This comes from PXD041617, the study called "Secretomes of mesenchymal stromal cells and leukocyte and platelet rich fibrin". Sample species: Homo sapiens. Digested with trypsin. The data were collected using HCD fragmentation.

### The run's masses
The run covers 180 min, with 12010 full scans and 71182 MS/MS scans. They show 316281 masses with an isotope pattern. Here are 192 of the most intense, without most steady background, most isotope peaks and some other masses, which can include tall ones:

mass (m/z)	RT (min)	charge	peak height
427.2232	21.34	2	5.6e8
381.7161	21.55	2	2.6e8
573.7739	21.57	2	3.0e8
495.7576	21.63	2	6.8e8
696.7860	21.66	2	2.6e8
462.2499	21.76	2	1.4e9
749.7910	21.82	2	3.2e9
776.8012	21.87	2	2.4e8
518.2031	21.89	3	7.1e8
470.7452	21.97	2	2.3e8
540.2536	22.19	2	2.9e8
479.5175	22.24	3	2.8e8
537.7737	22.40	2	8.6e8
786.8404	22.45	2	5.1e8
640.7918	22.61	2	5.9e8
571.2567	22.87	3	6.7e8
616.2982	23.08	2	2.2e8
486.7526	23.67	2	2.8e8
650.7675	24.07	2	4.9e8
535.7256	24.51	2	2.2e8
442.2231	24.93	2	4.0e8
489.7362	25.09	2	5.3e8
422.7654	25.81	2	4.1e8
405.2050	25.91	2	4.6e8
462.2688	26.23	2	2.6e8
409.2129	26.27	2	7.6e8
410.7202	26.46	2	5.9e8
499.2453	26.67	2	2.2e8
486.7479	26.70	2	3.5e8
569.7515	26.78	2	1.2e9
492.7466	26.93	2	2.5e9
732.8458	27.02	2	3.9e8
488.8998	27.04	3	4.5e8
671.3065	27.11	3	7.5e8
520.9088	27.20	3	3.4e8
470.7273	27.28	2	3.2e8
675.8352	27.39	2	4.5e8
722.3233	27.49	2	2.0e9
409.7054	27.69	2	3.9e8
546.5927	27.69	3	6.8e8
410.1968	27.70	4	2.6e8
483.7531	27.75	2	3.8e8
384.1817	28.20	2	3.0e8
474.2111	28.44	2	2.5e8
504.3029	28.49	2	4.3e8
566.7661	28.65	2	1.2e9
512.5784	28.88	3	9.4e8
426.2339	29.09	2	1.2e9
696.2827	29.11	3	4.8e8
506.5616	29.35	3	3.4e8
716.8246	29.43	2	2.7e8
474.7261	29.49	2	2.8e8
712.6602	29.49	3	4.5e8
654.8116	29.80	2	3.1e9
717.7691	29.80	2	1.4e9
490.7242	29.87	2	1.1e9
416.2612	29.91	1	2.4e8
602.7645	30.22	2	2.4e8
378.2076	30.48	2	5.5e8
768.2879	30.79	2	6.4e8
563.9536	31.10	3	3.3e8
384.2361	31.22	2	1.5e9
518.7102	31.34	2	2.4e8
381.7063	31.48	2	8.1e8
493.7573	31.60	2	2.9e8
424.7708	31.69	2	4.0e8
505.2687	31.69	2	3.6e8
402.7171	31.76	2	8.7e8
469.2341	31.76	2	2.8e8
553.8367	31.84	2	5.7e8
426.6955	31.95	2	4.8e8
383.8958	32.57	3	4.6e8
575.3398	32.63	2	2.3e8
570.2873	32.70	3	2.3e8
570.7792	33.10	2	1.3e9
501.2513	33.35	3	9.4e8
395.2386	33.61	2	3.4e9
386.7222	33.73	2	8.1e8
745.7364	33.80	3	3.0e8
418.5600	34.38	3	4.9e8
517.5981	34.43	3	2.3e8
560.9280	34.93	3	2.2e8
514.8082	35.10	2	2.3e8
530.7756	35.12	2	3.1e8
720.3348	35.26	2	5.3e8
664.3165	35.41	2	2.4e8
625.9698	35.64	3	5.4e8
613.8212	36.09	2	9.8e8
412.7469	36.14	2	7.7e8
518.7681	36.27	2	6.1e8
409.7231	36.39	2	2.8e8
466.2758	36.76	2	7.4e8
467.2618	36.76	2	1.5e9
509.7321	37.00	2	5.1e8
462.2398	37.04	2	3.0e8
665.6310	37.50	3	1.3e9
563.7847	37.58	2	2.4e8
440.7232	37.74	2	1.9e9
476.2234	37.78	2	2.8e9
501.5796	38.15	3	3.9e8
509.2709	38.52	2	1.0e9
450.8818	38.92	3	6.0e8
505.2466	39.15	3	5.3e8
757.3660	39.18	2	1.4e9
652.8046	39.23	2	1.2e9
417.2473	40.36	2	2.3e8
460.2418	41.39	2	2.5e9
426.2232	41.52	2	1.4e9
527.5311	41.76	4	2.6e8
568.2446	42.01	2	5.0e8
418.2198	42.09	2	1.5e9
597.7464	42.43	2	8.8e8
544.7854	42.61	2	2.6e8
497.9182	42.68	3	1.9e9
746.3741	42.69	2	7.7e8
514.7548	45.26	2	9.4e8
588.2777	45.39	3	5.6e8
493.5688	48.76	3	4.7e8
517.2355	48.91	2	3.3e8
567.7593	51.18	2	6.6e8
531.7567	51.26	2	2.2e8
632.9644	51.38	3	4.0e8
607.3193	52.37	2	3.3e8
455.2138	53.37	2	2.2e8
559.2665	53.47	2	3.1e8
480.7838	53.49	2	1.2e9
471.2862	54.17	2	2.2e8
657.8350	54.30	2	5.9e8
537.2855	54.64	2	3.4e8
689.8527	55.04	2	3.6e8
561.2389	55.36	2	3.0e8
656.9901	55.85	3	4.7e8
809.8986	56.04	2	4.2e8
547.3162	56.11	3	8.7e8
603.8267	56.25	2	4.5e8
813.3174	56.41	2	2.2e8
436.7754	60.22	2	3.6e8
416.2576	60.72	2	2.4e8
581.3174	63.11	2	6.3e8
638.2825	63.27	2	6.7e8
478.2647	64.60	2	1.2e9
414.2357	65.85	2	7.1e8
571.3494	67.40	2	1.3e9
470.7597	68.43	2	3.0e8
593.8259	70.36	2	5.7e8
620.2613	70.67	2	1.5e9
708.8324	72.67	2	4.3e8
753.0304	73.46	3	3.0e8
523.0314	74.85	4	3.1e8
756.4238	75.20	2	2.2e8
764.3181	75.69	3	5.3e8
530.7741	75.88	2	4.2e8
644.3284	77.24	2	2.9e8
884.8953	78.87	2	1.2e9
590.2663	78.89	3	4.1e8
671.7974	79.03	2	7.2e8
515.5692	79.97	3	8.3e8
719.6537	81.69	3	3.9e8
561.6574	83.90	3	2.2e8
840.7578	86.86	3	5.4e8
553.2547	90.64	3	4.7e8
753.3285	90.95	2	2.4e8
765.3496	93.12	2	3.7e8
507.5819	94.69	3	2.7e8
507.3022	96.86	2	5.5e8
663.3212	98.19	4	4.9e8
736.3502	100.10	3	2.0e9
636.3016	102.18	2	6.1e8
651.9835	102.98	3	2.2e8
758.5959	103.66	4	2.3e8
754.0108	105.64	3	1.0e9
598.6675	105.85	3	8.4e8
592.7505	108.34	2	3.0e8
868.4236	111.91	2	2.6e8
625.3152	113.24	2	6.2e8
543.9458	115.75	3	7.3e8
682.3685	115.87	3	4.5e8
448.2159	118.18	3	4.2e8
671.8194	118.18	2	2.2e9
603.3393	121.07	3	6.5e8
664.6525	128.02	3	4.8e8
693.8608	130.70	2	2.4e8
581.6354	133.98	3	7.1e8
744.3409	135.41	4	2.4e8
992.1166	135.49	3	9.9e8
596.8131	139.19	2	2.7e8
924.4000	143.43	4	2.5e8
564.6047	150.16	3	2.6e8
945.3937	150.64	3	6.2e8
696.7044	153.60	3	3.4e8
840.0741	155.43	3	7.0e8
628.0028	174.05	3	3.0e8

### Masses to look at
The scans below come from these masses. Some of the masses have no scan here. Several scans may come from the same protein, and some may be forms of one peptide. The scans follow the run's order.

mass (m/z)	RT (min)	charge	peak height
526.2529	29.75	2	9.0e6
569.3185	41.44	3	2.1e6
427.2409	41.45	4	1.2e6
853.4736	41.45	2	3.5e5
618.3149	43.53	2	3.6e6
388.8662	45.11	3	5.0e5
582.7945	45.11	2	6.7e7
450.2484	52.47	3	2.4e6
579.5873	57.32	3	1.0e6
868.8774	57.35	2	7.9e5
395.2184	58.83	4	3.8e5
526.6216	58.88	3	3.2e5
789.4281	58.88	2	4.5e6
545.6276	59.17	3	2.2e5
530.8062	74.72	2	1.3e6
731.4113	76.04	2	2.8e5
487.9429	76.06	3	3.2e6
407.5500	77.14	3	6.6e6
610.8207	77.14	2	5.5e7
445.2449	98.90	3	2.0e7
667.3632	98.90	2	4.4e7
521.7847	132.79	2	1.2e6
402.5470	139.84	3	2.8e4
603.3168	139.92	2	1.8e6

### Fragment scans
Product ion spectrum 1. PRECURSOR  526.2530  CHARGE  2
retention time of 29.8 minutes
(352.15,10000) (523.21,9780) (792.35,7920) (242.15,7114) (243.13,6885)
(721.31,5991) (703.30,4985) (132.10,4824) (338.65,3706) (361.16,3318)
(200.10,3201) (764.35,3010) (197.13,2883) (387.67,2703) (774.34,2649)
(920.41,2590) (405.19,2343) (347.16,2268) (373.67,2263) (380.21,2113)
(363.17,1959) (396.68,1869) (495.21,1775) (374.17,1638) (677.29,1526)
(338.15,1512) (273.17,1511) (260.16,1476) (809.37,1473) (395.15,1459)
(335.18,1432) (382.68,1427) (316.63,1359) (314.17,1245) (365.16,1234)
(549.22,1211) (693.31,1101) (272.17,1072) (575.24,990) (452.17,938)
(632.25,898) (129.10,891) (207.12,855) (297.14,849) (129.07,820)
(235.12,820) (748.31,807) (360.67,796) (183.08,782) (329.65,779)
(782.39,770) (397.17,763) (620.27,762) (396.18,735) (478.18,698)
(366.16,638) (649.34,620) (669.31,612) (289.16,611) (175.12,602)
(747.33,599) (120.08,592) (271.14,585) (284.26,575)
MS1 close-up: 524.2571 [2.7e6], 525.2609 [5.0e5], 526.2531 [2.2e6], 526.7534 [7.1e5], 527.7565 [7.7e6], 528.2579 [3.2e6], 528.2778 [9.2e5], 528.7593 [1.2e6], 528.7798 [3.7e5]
Match: AGPHC[Carbamidomethyl]PTAQL
Assignment confidence: secure, 99%
Source protein: Platelet factor 4 (PF4, P02776) (or a close relative)
Fragment annotation: {"b(2)": 129.07, "y(1)": 132.10, "internal AQ": 200.10, "internal PH-CO": 207.12, "internal PH": 235.12, "y(2)-H2O": 242.15, "y(2)-NH3": 243.13, "y(2)": 260.16, "y(3)-NH3": 314.17, "a(4)": 335.18, "b(7)-H2O++": 352.15, "b(7)++": 361.16, "b(4)": 363.17, "b(8)-H2O++": 387.67, "internal PHC[Carbamidomethyl]": 395.15, "b(8)++": 396.68, "internal GPHC[Carbamidomethyl]": 452.17, "a(5)": 495.21, "b(5)": 523.21, "b(6)": 620.27, "a(7)": 693.31, "b(7)-H2O": 703.30, "b(7)": 721.31, "a(8)": 764.35, "b(8)-H2O": 774.34, "b(8)": 792.35, "y(7)-NH3": 809.37, "b(9)": 920.41}

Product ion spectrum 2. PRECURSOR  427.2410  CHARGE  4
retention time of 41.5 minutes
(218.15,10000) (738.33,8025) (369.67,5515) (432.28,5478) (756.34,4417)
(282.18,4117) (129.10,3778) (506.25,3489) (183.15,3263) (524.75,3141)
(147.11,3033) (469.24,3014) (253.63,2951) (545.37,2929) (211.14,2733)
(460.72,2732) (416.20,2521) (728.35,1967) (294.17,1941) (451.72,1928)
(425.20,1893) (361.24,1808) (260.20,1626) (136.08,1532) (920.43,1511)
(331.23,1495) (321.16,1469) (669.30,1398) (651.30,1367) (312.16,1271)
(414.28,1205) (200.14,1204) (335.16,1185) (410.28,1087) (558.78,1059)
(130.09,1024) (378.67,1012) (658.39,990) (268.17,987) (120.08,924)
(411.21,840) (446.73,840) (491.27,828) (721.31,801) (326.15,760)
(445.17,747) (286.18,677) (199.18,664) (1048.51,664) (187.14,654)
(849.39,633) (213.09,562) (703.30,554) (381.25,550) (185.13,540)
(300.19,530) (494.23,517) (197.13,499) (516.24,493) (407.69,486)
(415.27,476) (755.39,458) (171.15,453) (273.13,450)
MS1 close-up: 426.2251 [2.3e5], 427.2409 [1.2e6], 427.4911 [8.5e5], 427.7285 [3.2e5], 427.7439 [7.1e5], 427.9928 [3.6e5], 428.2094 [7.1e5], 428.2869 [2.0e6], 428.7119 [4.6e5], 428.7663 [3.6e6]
Match: KAGPHC[Carbamidomethyl]PTAQLIATLK
Assignment confidence: secure, 99%
Source protein: Platelet factor 4 (PF4, P02776) (or a close relative)
Fragment annotation: {"b(3)-H2O++": 120.08, "y(1)-H2O": 129.10, "y(1)-NH3": 130.09, "y(1)": 147.11, "b(2)": 200.14, "y(2)": 260.20, "internal IAT-H2O": 268.17, "internal IAT": 286.18, "b(6)++": 326.15, "y(3)": 361.24, "y(4)-H2O": 414.28, "b(8)-H2O++": 416.20, "b(8)++": 425.20, "y(4)": 432.28, "b(9)-H2O++": 451.72, "b(9)++": 460.72, "b(5)": 491.27, "b(10)-NH3++": 516.24, "b(10)++": 524.75, "y(5)": 545.37, "b(6)": 651.30, "b(8)": 849.39, "b(9)": 920.43, "b(10)": 1048.51}

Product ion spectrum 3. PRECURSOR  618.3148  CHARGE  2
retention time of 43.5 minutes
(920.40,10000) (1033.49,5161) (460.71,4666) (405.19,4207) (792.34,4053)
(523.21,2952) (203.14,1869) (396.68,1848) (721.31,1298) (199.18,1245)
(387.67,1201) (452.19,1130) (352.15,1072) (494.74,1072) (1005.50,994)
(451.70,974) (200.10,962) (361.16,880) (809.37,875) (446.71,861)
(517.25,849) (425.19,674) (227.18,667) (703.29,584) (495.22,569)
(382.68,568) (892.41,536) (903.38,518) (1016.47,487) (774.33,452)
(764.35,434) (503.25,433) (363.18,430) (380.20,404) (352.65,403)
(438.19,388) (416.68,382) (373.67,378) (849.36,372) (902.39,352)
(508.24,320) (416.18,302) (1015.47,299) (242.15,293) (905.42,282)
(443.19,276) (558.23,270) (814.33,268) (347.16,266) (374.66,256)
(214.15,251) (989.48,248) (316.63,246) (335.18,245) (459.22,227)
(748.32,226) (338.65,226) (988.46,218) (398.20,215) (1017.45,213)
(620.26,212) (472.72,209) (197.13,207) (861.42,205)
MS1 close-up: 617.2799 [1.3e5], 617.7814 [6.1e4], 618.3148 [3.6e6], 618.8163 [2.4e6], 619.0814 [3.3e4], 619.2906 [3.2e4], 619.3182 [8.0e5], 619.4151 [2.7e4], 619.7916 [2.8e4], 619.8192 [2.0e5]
Relative to scan 1, this peptide measures about 184.12 Da heavier. Shared peaks include scan 1's b(4), b(5), b(6), b(7), b(7)++, b(8), b(8)++ and b(9).
Match: AGPHC[Carbamidomethyl]PTAQLIA
Assignment confidence: secure, 99%
Source protein: Platelet factor 4 (PF4, P02776) (or a close relative)
Fragment annotation: {"internal LI-CO": 199.18, "internal AQ": 200.10, "y(2)": 203.14, "internal QL-CO": 214.15, "internal LI": 227.18, "internal QL": 242.15, "a(4)": 335.18, "b(7)-H2O++": 352.15, "b(7)++": 361.16, "b(4)": 363.18, "b(8)-H2O++": 387.67, "b(8)++": 396.68, "internal PTAQ": 398.20, "b(9)-H2O++": 451.70, "b(9)-NH3++": 452.19, "b(9)++": 460.71, "b(10)-H2O++": 508.24, "b(10)++": 517.25, "b(5)": 523.21, "b(6)": 620.26, "b(7)-H2O": 703.29, "b(7)": 721.31, "a(8)": 764.35, "b(8)-H2O": 774.33, "b(8)": 792.34, "a(9)": 892.41, "b(9)-H2O": 902.39, "b(9)-NH3": 903.38, "b(9)": 920.40, "a(10)": 1005.50, "b(10)-H2O": 1015.47, "b(10)-NH3": 1016.47, "b(10)": 1033.49}

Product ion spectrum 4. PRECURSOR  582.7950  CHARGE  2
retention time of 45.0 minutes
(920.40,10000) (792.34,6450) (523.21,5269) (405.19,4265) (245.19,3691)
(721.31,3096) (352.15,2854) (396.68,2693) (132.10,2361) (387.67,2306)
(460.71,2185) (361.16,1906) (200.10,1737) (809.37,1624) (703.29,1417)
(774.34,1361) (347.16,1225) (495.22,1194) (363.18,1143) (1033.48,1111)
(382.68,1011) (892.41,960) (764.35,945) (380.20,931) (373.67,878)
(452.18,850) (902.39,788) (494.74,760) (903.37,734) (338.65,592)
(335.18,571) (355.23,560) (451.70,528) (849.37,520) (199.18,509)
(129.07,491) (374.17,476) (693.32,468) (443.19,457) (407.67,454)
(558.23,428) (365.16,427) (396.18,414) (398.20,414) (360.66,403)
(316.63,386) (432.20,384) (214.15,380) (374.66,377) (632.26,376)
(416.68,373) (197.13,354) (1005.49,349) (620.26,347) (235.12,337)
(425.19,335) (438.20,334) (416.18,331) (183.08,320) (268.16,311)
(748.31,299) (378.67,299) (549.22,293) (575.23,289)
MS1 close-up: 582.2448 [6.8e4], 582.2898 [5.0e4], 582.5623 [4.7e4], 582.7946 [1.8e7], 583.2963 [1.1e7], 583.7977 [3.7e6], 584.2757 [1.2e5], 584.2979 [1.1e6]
Relative to scan 3, the neutral mass is about 71.04 Da lighter. Recurring here: scan 3's b(6), b(7), b(7)++, b(8), b(8)++, b(9), b(9)++ and b(10). Moved by the same mass: that scan's y(2) to 132.10 (y(1) here).
Match: AGPHC[Carbamidomethyl]PTAQLI
Assignment confidence: secure, 99%
Source protein: Platelet factor 4 (PF4, P02776) (or a close relative)
Fragment annotation: {"b(2)": 129.07, "y(1)": 132.10, "internal AQ": 200.10, "internal PH": 235.12, "y(2)": 245.19, "a(4)": 335.18, "b(7)-H2O++": 352.15, "y(3)-H2O": 355.23, "b(7)++": 361.16, "b(4)": 363.18, "b(8)-H2O++": 387.67, "b(8)++": 396.68, "internal PTAQ": 398.20, "b(9)-H2O++": 451.70, "b(9)++": 460.71, "a(5)": 495.22, "b(5)": 523.21, "b(6)": 620.26, "a(7)": 693.32, "b(7)-H2O": 703.29, "b(7)": 721.31, "a(8)": 764.35, "b(8)-H2O": 774.34, "b(8)": 792.34, "a(9)": 892.41, "b(9)-H2O": 902.39, "b(9)-NH3": 903.37, "b(9)": 920.40, "a(10)": 1005.49, "b(10)": 1033.48}

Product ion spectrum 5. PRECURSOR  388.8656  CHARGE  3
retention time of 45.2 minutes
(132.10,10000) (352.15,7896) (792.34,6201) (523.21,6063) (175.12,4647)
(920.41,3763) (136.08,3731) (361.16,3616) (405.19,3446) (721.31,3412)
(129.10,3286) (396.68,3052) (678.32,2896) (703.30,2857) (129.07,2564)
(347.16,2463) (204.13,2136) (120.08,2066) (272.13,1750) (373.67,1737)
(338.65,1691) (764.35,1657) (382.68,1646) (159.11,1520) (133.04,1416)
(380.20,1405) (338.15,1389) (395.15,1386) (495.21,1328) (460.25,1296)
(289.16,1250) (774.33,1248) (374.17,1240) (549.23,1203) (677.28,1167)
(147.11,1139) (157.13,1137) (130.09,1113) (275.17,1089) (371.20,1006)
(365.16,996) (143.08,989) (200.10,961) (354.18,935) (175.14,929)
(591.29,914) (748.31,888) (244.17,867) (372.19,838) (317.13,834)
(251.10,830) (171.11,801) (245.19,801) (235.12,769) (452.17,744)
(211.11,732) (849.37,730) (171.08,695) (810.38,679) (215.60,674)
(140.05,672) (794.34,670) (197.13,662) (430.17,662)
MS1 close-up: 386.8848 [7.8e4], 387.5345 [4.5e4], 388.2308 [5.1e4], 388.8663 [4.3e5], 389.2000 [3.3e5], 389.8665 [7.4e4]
Same neutral mass as scan 4, in a different charge state and at about the same time. Shared peaks include that scan's b(5), b(7), b(7)++, b(8), b(8)++, b(9), y(1) and y(2).
Match: AGPHC[Carbamidomethyl]PTAQLI
Assignment confidence: secure, 99%
Source protein: Platelet factor 4 (PF4, P02776) (or a close relative)
Fragment annotation: {"b(2)": 129.07, "y(1)": 132.10, "immonium C(cam)": 133.04, "internal AQ": 200.10, "internal PH": 235.12, "y(2)": 245.19, "b(7)-H2O++": 352.15, "b(7)++": 361.16, "internal PHC[Carbamidomethyl]": 395.15, "b(8)++": 396.68, "internal C[Carbamidomethyl]PTA": 430.17, "internal GPHC[Carbamidomethyl]": 452.17, "a(5)": 495.21, "b(5)": 523.21, "b(7)-H2O": 703.30, "b(7)": 721.31, "a(8)": 764.35, "b(8)-H2O": 774.33, "b(8)": 792.34, "b(9)": 920.41}

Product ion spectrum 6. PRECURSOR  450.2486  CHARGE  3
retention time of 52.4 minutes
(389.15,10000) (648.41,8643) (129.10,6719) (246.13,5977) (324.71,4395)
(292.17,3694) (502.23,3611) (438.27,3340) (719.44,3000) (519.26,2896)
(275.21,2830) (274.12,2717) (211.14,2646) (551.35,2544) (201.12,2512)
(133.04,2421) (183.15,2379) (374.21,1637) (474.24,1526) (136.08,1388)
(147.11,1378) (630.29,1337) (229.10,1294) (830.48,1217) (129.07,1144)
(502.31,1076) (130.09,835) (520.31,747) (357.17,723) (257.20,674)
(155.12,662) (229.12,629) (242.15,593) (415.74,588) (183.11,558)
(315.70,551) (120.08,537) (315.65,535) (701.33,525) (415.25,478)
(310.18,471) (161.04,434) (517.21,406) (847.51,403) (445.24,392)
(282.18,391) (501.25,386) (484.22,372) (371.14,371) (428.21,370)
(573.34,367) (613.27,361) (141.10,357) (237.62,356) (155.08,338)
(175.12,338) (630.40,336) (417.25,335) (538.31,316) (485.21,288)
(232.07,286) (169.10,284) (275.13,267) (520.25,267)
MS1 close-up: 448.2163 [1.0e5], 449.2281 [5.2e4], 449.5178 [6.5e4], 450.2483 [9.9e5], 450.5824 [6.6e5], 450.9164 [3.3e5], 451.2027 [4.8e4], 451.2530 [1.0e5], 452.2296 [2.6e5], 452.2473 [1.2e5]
Match: C[Carbamidomethyl]LDLQAPLYKK
Assignment confidence: secure, 99%
Source protein: Platelet factor 4 (PF4, P02776)
Fragment annotation: {"y(1)-H2O": 129.10, "y(1)-NH3": 130.09, "a(1)": 133.04, "immonium Y": 136.08, "internal AP-CO": 141.10, "y(1)": 147.11, "internal AP": 169.10, "internal PL-CO": 183.15, "internal PL": 211.14, "internal LQ": 242.15, "a(2)": 246.13, "y(2)-H2O": 257.20, "b(2)": 274.12, "y(2)": 275.21, "internal APL": 282.18, "internal YK": 292.17, "y(5)++": 324.71, "internal DLQ": 357.17, "b(3)-H2O": 371.14, "internal PLY": 374.21, "b(3)": 389.15, "y(7)-NH3++": 415.74, "internal DLQA": 428.21, "y(3)": 438.27, "internal APLY": 445.24, "a(4)": 474.24, "b(4)-H2O": 484.22, "b(4)": 502.23, "internal PLYK": 502.31, "y(9)++": 538.31, "y(4)": 551.35, "b(5)-NH3": 613.27, "b(5)": 630.29, "y(5)": 648.41, "b(6)": 701.33, "y(6)": 719.44, "y(7)-NH3": 830.48, "y(7)": 847.51}

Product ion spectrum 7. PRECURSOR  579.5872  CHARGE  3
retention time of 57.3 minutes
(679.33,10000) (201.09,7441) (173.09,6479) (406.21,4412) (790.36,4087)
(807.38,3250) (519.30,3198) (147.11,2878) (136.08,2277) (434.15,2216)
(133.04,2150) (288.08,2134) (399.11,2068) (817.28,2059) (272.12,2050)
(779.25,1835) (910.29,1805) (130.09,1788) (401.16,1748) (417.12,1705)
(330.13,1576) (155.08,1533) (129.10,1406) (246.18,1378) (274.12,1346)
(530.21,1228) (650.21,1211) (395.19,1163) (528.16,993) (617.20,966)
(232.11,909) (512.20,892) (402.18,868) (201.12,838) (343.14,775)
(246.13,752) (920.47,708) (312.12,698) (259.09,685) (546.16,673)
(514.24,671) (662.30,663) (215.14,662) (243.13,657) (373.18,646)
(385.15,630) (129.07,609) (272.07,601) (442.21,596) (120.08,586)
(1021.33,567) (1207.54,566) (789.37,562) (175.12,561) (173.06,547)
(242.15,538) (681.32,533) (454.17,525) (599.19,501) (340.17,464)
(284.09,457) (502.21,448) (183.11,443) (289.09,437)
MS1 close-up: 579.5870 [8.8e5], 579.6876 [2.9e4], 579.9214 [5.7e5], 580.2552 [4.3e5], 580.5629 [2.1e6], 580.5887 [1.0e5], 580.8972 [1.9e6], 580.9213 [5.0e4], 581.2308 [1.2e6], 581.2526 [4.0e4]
Match: AEAEEDGDLQC[Carbamidomethyl]LC[Carbamidomethyl]VK
Assignment confidence: secure, 99%
Source protein: Platelet factor 4 (PF4, P02776) (or a close relative)
Fragment annotation: {"y(1)-H2O": 129.10, "y(1)-NH3": 130.09, "immonium C(cam)": 133.04, "y(1)": 147.11, "internal DG": 173.06, "a(2)": 173.09, "b(2)": 201.09, "internal LQ": 242.15, "internal C[Carbamidomethyl]L-CO": 246.13, "y(2)": 246.18, "internal EE": 259.09, "b(3)": 272.12, "internal C[Carbamidomethyl]L": 274.12, "internal DGD": 288.08, "internal EAE-H2O": 312.12, "internal EAE": 330.13, "y(5)++": 340.17, "b(4)": 401.16, "y(3)": 406.21, "internal EDGD": 417.12, "internal C[Carbamidomethyl]LC[Carbamidomethyl]": 434.15, "b(5)-H2O": 512.20, "y(4)": 519.30, "b(5)": 530.21, "y(5)-NH3": 662.30, "y(5)": 679.33, "y(6)-NH3": 790.36, "y(6)": 807.38, "b(8)": 817.28, "y(7)": 920.47, "y(10)": 1207.54}

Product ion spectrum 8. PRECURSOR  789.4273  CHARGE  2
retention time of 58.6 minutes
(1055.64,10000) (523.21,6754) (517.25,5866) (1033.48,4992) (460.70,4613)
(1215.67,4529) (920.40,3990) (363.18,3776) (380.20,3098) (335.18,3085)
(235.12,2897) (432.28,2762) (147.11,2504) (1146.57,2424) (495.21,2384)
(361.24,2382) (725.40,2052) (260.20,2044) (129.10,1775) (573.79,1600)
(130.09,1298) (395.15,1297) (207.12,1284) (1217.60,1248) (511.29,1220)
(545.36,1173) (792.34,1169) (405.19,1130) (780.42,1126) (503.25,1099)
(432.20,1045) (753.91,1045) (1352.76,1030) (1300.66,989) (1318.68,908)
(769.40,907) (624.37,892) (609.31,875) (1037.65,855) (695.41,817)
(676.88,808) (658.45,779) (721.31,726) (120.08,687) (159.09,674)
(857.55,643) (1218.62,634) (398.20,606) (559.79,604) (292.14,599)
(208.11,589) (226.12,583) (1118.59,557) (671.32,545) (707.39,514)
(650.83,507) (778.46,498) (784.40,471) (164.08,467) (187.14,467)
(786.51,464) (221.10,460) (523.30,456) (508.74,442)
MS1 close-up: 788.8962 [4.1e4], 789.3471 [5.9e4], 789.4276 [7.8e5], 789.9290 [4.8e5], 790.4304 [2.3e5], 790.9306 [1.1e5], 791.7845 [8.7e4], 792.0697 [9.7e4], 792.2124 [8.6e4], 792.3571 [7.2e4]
Against scan 2, this peptide measures about 128.09 Da lighter. Recurring here: that scan's y(1), y(2), y(3), y(4) and y(5). Moved by the same mass: that scan's b(5) to 363.18 (b(4) here), b(6) to 523.21 (b(5) here), b(8) to 721.31 (b(7) here), b(9) to 792.34 (b(8) here), b(10) to 920.40 (b(9) here).
Match: AGPHC[Carbamidomethyl]PTAQLIATLK
Assignment confidence: secure, 99%
Source protein: Platelet factor 4 (PF4, P02776) (or a close relative)
Fragment annotation: {"y(1)-H2O": 129.10, "y(1)-NH3": 130.09, "y(1)": 147.11, "internal PH-CO": 207.12, "b(3)-H2O": 208.11, "b(3)": 226.12, "internal PH": 235.12, "y(2)": 260.20, "internal GPH": 292.14, "a(4)": 335.18, "y(3)": 361.24, "b(4)": 363.18, "internal PHC[Carbamidomethyl]": 395.15, "internal PTAQ": 398.20, "y(4)": 432.28, "b(9)++": 460.70, "a(5)": 495.21, "b(10)-NH3++": 508.74, "internal PTAQL": 511.29, "b(10)++": 517.25, "b(5)": 523.21, "y(5)": 545.36, "b(11)++": 573.79, "b(12)++": 609.31, "internal PTAQLI": 624.37, "b(13)-H2O++": 650.83, "y(6)": 658.45, "y(12)++": 676.88, "b(7)": 721.31, "y(13)++": 725.40, "y(14)++": 753.91, "p-H2O++": 780.42, "y(7)": 786.51, "b(8)": 792.34, "y(8)": 857.55, "b(9)": 920.40, "b(10)": 1033.48, "y(10)": 1055.64, "b(11)": 1146.57, "y(11)": 1215.67, "b(12)": 1217.60, "b(13)-H2O": 1300.66, "y(12)": 1352.76}

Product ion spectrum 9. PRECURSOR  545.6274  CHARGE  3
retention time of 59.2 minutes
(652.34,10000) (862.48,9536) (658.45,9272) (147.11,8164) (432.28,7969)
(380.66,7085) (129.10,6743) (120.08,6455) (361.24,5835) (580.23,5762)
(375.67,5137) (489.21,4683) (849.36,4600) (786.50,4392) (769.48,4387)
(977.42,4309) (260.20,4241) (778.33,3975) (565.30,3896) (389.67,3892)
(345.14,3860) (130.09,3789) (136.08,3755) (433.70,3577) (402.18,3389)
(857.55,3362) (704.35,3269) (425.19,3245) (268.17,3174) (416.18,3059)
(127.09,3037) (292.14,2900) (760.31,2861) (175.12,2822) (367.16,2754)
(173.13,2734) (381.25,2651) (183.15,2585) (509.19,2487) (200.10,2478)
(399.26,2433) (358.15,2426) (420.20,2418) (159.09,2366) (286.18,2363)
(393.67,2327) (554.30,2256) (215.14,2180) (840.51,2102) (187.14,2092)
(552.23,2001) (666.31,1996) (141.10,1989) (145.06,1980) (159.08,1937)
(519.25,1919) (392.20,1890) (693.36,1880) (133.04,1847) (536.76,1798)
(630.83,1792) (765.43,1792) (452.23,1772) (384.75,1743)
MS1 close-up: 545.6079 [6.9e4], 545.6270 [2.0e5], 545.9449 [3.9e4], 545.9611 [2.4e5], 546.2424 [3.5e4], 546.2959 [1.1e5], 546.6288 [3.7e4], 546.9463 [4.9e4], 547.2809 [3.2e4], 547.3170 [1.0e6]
Match: AGPH[Carbamidomethyl]C[Carbamidomethyl]PTAQLIATLK
Assignment confidence: uncertain, 40%
Alternatives: [Carbamidomethyl]-AGPHC[Carbamidomethyl]PTAQLIATLK (outside chance, 25%); other (outside chance, 35%)
The fragments leave the site open.
Source protein: Platelet factor 4 (PF4, P02776) (or a close relative), if the peptide is right
Fragment annotation for the first candidate: {"y(1)-H2O": 129.10, "y(1)-NH3": 130.09, "immonium C(cam)": 133.04, "y(1)": 147.11, "internal TL-CO": 187.14, "internal AQ": 200.10, "internal TL": 215.14, "y(2)": 260.20, "internal IAT-H2O": 268.17, "internal IAT": 286.18, "internal PH[Carbamidomethyl]": 292.14, "y(3)": 361.24, "b(7)-H2O++": 380.66, "y(7)-H2O++": 384.75, "b(7)++": 389.67, "a(4)": 392.20, "internal LIAT": 399.26, "b(4)-H2O": 402.18, "b(8)-H2O++": 416.18, "b(4)": 420.20, "b(8)++": 425.19, "y(4)": 432.28, "b(9)++": 489.21, "a(5)": 552.23, "b(5)": 580.23, "y(6)": 658.45, "b(7)-H2O": 760.31, "y(7)-NH3": 769.48, "b(7)": 778.33, "y(7)": 786.50, "y(8)-NH3": 840.51, "b(8)": 849.36, "y(8)": 857.55, "b(9)": 977.42}

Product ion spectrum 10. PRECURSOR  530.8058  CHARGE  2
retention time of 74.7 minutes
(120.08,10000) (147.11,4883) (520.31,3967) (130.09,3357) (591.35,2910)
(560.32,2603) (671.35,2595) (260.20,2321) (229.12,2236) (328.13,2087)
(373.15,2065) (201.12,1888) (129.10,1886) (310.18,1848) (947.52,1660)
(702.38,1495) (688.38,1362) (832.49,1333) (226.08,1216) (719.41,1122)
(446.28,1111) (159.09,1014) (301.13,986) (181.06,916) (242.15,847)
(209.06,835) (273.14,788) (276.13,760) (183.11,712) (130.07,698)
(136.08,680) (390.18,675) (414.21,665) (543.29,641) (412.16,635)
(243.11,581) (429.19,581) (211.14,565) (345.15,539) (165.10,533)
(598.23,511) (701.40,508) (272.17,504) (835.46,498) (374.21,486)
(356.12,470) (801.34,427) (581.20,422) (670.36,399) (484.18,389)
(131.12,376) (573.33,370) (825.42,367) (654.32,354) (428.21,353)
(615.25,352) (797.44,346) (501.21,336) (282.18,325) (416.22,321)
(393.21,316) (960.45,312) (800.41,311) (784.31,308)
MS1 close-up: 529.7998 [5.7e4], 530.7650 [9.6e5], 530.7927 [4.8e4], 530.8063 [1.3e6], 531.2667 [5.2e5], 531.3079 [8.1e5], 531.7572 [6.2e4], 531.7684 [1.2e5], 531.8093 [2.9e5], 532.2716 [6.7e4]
Match: LDLQAPLYK
Assignment confidence: secure, 99%
Source protein: Platelet factor 4 (PF4, P02776)
Fragment annotation: {"y(1)-H2O": 129.10, "y(1)-NH3": 130.09, "immonium Y": 136.08, "y(1)": 147.11, "a(2)": 201.12, "b(2)": 229.12, "internal APL": 282.18, "y(2)": 310.18, "internal PLY": 374.21, "internal DLQA": 428.21, "y(4)": 520.31, "y(5)": 591.35, "y(6)-NH3": 702.38, "y(6)": 719.41, "y(7)": 832.49, "y(8)": 947.52}

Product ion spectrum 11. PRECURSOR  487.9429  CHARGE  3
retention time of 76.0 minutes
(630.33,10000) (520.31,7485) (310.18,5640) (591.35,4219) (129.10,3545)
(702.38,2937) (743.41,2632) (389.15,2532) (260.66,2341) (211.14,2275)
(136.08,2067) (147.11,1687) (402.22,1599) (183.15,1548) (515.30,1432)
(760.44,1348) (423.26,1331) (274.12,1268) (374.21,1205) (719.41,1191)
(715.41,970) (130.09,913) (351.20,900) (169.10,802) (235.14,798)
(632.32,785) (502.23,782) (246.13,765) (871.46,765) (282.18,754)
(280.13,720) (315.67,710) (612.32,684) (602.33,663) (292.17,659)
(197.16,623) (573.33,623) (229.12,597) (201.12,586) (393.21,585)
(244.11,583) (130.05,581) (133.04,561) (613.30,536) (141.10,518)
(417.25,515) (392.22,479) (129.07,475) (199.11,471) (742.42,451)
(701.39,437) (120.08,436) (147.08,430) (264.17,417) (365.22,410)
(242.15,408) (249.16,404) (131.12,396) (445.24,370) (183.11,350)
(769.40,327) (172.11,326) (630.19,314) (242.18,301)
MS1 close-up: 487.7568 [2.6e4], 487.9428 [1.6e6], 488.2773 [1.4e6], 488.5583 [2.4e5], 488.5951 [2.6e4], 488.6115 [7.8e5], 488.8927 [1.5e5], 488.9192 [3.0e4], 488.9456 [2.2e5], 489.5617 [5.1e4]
Against scan 10, this peptide measures about 401.21 Da heavier. Recurring here: scan 10's y(1), y(2), y(4), y(5) and y(6). Shifted by that mass: that scan's b(2) to 630.33 (b(5) here).
Match: KIC[Carbamidomethyl]LDLQAPLYK
Assignment confidence: secure, 99%
Source protein: Platelet factor 4 (PF4, P02776)
Fragment annotation: {"y(1)-H2O": 129.10, "y(1)-NH3": 130.09, "immonium C(cam)": 133.04, "immonium Y": 136.08, "internal AP-CO": 141.10, "y(2)-NH3++": 147.08, "y(1)": 147.11, "internal AP": 169.10, "internal PL-CO": 183.15, "internal LD-CO": 201.12, "internal PL": 211.14, "internal LD": 229.12, "internal LQ": 242.15, "b(2)": 242.18, "internal IC[Carbamidomethyl]-CO": 246.13, "y(4)++": 260.66, "internal IC[Carbamidomethyl]": 274.12, "internal APL": 282.18, "y(2)-H2O": 292.17, "y(2)": 310.18, "b(5)++": 315.67, "internal PLY": 374.21, "internal C[Carbamidomethyl]LD": 389.15, "b(3)": 402.22, "y(3)": 423.26, "y(11)+++": 445.24, "internal IC[Carbamidomethyl]LD": 502.23, "b(4)": 515.30, "y(4)": 520.31, "y(5)": 591.35, "a(5)": 602.33, "b(5)-H2O": 612.32, "b(5)-NH3": 613.30, "b(5)": 630.33, "y(6)-NH3": 702.38, "a(6)": 715.41, "y(6)": 719.41, "b(6)": 743.41}

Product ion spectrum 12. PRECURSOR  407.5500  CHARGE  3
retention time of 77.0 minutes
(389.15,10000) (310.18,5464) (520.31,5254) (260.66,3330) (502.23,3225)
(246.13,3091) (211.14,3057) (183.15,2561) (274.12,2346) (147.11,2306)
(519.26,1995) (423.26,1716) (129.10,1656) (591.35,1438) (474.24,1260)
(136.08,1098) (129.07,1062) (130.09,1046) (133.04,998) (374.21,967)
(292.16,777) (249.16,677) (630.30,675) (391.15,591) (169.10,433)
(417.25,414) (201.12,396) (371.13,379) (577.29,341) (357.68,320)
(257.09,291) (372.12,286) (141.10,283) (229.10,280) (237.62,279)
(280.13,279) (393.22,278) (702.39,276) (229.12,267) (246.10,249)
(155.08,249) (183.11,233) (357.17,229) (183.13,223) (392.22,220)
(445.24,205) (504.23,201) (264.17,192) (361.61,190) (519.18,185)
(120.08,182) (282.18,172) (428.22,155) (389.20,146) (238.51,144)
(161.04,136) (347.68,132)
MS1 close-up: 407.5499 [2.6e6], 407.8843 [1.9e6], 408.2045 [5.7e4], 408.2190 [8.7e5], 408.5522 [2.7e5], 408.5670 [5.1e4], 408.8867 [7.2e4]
Against scan 6, this peptide measures about 128.10 Da lighter. Shared peaks include scan 6's b(2), b(3), b(4), b(5) and y(1). Shifted by that mass, divided by the ion's charge: scan 6's y(3) to 310.18 (y(2) here), y(4) to 423.26 (y(3) here), y(5) to 520.31 (y(4) here), y(5)++ to 260.66 (y(4)++ here), y(6) to 591.35 (y(5) here).
Match: C[Carbamidomethyl]LDLQAPLYK
Assignment confidence: secure, 99%
Source protein: Platelet factor 4 (PF4, P02776)
Fragment annotation: {"y(1)-H2O": 129.10, "y(1)-NH3": 130.09, "a(1)": 133.04, "immonium Y": 136.08, "internal AP-CO": 141.10, "y(1)": 147.11, "internal AP": 169.10, "internal PL-CO": 183.15, "internal PL": 211.14, "a(2)": 246.13, "y(4)++": 260.66, "b(2)": 274.12, "internal APL": 282.18, "y(2)-H2O": 292.16, "y(2)": 310.18, "internal DLQ": 357.17, "b(3)-H2O": 371.13, "internal PLY": 374.21, "b(3)": 389.15, "y(3)": 423.26, "internal DLQA": 428.22, "internal APLY": 445.24, "a(4)": 474.24, "b(4)": 502.23, "y(4)": 520.31, "y(5)": 591.35, "b(5)": 630.30, "y(6)-NH3": 702.39}

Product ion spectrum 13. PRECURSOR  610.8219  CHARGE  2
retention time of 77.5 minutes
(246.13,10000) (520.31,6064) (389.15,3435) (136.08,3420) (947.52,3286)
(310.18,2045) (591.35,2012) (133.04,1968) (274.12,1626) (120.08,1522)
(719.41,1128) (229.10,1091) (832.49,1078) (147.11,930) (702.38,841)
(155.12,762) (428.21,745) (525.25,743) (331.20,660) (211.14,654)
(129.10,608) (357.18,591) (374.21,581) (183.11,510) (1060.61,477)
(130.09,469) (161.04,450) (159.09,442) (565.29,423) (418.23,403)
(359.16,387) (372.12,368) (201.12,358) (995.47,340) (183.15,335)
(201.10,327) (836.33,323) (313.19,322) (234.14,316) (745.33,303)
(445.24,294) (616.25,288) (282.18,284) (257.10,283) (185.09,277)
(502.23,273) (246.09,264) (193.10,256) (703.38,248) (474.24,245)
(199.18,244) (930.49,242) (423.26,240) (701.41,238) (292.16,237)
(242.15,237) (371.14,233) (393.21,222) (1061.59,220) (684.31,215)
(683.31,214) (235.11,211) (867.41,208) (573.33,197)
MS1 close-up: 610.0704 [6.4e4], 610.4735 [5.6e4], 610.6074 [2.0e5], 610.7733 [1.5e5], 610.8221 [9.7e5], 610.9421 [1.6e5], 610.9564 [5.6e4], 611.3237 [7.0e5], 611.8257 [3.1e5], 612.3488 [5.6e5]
Same neutral mass as scan 12, in a different charge state and at about the same time. Shared peaks include scan 12's b(2), b(3), b(4), y(1), y(2), y(3), y(4) and y(5).
Match: C[Carbamidomethyl]LDLQAPLYK
Assignment confidence: secure, 99%
Source protein: Platelet factor 4 (PF4, P02776)
Fragment annotation: {"y(1)-H2O": 129.10, "y(1)-NH3": 130.09, "a(1)": 133.04, "immonium Y": 136.08, "y(1)": 147.11, "internal PL-CO": 183.15, "internal PL": 211.14, "internal LQ": 242.15, "a(2)": 246.13, "b(2)": 274.12, "internal APL": 282.18, "y(2)-H2O": 292.16, "y(2)": 310.18, "internal LQA": 313.19, "internal DLQ": 357.18, "b(3)-H2O": 371.14, "internal PLY": 374.21, "b(3)": 389.15, "y(3)": 423.26, "internal DLQA": 428.21, "internal APLY": 445.24, "a(4)": 474.24, "b(4)": 502.23, "y(4)": 520.31, "y(5)": 591.35, "b(6)-NH3": 684.31, "y(6)-NH3": 702.38, "y(6)": 719.41, "y(7)": 832.49, "y(8)-NH3": 930.49, "y(8)": 947.52, "y(9)": 1060.61}

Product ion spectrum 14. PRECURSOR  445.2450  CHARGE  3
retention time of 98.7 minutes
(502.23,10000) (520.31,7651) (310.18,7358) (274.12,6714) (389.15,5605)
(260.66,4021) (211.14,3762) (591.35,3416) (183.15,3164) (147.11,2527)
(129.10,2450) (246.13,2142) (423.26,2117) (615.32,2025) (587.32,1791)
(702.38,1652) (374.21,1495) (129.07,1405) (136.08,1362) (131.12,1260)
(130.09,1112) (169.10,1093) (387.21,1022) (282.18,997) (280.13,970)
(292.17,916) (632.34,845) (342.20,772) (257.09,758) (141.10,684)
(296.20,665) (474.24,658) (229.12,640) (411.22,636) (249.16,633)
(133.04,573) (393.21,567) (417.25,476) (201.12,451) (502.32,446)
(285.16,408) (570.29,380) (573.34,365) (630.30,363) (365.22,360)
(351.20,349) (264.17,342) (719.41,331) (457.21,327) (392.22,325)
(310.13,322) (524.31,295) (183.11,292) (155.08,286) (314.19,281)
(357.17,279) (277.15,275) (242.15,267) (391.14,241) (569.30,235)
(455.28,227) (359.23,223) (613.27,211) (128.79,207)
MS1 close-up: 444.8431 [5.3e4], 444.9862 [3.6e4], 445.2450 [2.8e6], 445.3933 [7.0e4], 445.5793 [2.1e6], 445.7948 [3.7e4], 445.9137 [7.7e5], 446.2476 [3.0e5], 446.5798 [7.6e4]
Relative to scan 13, this peptide measures about 113.08 Da heavier. The peaks in common include scan 13's y(1), y(2), y(3), y(4), y(5) and y(6). Shifted by that mass: scan 13's b(2) to 387.21 (b(3) here), b(3) to 502.23 (b(4) here), b(4) to 615.32 (b(5) here).
Match: IC[Carbamidomethyl]LDLQAPLYK
Assignment confidence: secure, 99%
Source protein: Platelet factor 4 (PF4, P02776)
Fragment annotation: {"y(1)-H2O": 129.10, "y(1)-NH3": 130.09, "immonium C(cam)": 133.04, "immonium Y": 136.08, "internal AP-CO": 141.10, "y(1)": 147.11, "internal AP": 169.10, "internal PL-CO": 183.15, "internal LD-CO": 201.12, "internal PL": 211.14, "internal LD": 229.12, "internal LQ": 242.15, "a(2)": 246.13, "internal LY-CO": 249.16, "y(4)++": 260.66, "b(2)": 274.12, "internal LY": 277.15, "internal APL": 282.18, "y(2)-H2O": 292.17, "y(2)": 310.18, "internal DLQ": 357.17, "internal PLY": 374.21, "b(3)": 387.21, "internal C[Carbamidomethyl]LD": 389.15, "y(3)": 423.26, "a(4)": 474.24, "b(4)": 502.23, "y(4)": 520.31, "a(5)": 587.32, "y(5)": 591.35, "b(5)": 615.32, "y(6)-NH3": 702.38, "y(6)": 719.41}

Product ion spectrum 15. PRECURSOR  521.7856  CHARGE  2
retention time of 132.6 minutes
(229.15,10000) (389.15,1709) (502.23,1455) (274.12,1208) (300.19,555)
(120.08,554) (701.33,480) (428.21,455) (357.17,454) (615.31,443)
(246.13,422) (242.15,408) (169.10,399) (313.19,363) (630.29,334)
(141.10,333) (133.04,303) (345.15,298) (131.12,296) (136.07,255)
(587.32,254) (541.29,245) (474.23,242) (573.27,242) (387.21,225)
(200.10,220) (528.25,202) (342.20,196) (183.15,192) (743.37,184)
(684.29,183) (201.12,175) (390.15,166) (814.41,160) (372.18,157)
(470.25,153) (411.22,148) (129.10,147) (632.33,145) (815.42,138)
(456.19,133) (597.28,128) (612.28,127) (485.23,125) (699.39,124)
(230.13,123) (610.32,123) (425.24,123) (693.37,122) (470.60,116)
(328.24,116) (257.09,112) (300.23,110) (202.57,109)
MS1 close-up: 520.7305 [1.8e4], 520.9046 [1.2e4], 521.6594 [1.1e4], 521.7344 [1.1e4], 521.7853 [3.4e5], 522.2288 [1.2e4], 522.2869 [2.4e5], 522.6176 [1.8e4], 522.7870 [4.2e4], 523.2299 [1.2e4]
Relative to scan 14, the neutral mass is about 291.16 Da lighter. Recurring here: that scan's b(2), b(3), b(4) and b(5). Shifted by that mass: that scan's y(4) to 229.15 (y(2) here), y(5) to 300.19 (y(3) here).
Match: IC[Carbamidomethyl]LDLQAPL
Assignment confidence: secure, 99%
Source protein: Platelet factor 4 (PF4, P02776)
Fragment annotation: {"immonium C(cam)": 133.04, "internal AP-CO": 141.10, "internal AP": 169.10, "internal QA": 200.10, "y(2)": 229.15, "internal LQ": 242.15, "a(2)": 246.13, "b(2)": 274.12, "y(3)": 300.19, "internal LQA": 313.19, "internal DLQ": 357.17, "b(3)": 387.21, "internal C[Carbamidomethyl]LD": 389.15, "y(4)-NH3": 411.22, "internal DLQA": 428.21, "a(4)": 474.23, "b(4)": 502.23, "a(5)": 587.32, "b(5)": 615.31, "b(6)": 743.37, "b(7)": 814.41}

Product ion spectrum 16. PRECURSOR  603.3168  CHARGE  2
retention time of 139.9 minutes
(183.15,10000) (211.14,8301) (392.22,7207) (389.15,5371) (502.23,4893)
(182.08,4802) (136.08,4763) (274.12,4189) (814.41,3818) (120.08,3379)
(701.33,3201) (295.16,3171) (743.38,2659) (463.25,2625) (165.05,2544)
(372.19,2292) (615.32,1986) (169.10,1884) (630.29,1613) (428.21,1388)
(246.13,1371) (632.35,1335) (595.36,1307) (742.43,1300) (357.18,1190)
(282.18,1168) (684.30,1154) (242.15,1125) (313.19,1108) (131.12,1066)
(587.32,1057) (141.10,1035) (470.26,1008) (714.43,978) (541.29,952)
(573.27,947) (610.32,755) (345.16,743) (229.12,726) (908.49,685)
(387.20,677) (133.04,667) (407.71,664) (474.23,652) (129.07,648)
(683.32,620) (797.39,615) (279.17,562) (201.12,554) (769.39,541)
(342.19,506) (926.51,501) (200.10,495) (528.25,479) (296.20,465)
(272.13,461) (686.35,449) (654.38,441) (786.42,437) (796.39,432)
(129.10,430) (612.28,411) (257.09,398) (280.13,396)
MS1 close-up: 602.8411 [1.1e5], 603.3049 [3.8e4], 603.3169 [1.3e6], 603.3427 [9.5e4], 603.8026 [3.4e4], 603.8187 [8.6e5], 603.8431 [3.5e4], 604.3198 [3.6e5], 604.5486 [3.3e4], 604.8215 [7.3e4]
Compared with scan 14, this peptide measures about 128.09 Da lighter. The peaks in common include scan 14's b(2), b(3), b(4) and b(5). Shifted by that mass: that scan's y(2) to 182.08 (y(1) here), y(3) to 295.16 (y(2) here), y(4) to 392.22 (y(3) here), y(5) to 463.25 (y(4) here).
Match: IC[Carbamidomethyl]LDLQAPLY
Assignment confidence: secure, 99%
Source protein: Platelet factor 4 (PF4, P02776)
Fragment annotation: {"immonium C(cam)": 133.04, "immonium Y": 136.08, "y(1)": 182.08, "a(2)": 246.13, "b(2)": 274.12, "internal APL": 282.18, "y(2)": 295.16, "internal LQA": 313.19, "internal DLQ": 357.18, "b(3)": 387.20, "internal C[Carbamidomethyl]LD": 389.15, "y(3)": 392.22, "internal DLQA": 428.21, "y(4)": 463.25, "internal LDLQ": 470.26, "a(4)": 474.23, "b(4)": 502.23, "a(5)": 587.32, "b(5)": 615.32, "b(6)": 743.38, "a(7)": 786.42, "b(7)-NH3": 797.39, "b(7)": 814.41}

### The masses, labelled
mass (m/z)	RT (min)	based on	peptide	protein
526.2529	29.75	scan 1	AGPHC[Carbamidomethyl]PTAQL	PF4 (or a close relative)
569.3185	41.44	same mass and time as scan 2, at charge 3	KAGPHC[Carbamidomethyl]PTAQLIATLK	PF4 (or a close relative)
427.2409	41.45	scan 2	KAGPHC[Carbamidomethyl]PTAQLIATLK	PF4 (or a close relative)
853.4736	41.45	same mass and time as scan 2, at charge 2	KAGPHC[Carbamidomethyl]PTAQLIATLK	PF4 (or a close relative)
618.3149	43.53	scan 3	AGPHC[Carbamidomethyl]PTAQLIA	PF4 (or a close relative)
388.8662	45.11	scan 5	AGPHC[Carbamidomethyl]PTAQLI	PF4 (or a close relative)
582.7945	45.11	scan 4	AGPHC[Carbamidomethyl]PTAQLI	PF4 (or a close relative)
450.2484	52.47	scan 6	C[Carbamidomethyl]LDLQAPLYKK	PF4
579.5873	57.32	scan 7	AEAEEDGDLQC[Carbamidomethyl]LC[Carbamidomethyl]VK	PF4 (or a close relative)
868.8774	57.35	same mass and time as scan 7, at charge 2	AEAEEDGDLQC[Carbamidomethyl]LC[Carbamidomethyl]VK	PF4 (or a close relative)
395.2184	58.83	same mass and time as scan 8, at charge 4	AGPHC[Carbamidomethyl]PTAQLIATLK	PF4 (or a close relative)
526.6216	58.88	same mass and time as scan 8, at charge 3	AGPHC[Carbamidomethyl]PTAQLIATLK	PF4 (or a close relative)
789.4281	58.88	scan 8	AGPHC[Carbamidomethyl]PTAQLIATLK	PF4 (or a close relative)
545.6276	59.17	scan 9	AGPH[Carbamidomethyl]C[Carbamidomethyl]PTAQLIATLK (only a guess)	PF4 (or a close relative), if the peptide is right
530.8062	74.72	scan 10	LDLQAPLYK	PF4
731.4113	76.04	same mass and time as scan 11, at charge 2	KIC[Carbamidomethyl]LDLQAPLYK	PF4
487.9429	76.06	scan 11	KIC[Carbamidomethyl]LDLQAPLYK	PF4
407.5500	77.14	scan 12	C[Carbamidomethyl]LDLQAPLYK	PF4
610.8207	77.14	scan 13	C[Carbamidomethyl]LDLQAPLYK	PF4
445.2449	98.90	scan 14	IC[Carbamidomethyl]LDLQAPLYK	PF4
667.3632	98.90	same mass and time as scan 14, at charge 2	IC[Carbamidomethyl]LDLQAPLYK	PF4
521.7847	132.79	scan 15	IC[Carbamidomethyl]LDLQAPL	PF4
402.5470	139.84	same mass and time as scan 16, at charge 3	IC[Carbamidomethyl]LDLQAPLY	PF4
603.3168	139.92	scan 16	IC[Carbamidomethyl]LDLQAPLY	PF4

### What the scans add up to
- Scans 1, 2, 3, 4, 5, 6, 7, 8, 10, 11, 12, 13, 14, 15 and 16: 13 peptides of Platelet factor 4 (PF4, P02776). These scans cover residues 31-45, 62-77 and 81-93 of its 101 residues. 6 of the peptides could also come from a close relative. Scan 9 may belong here too.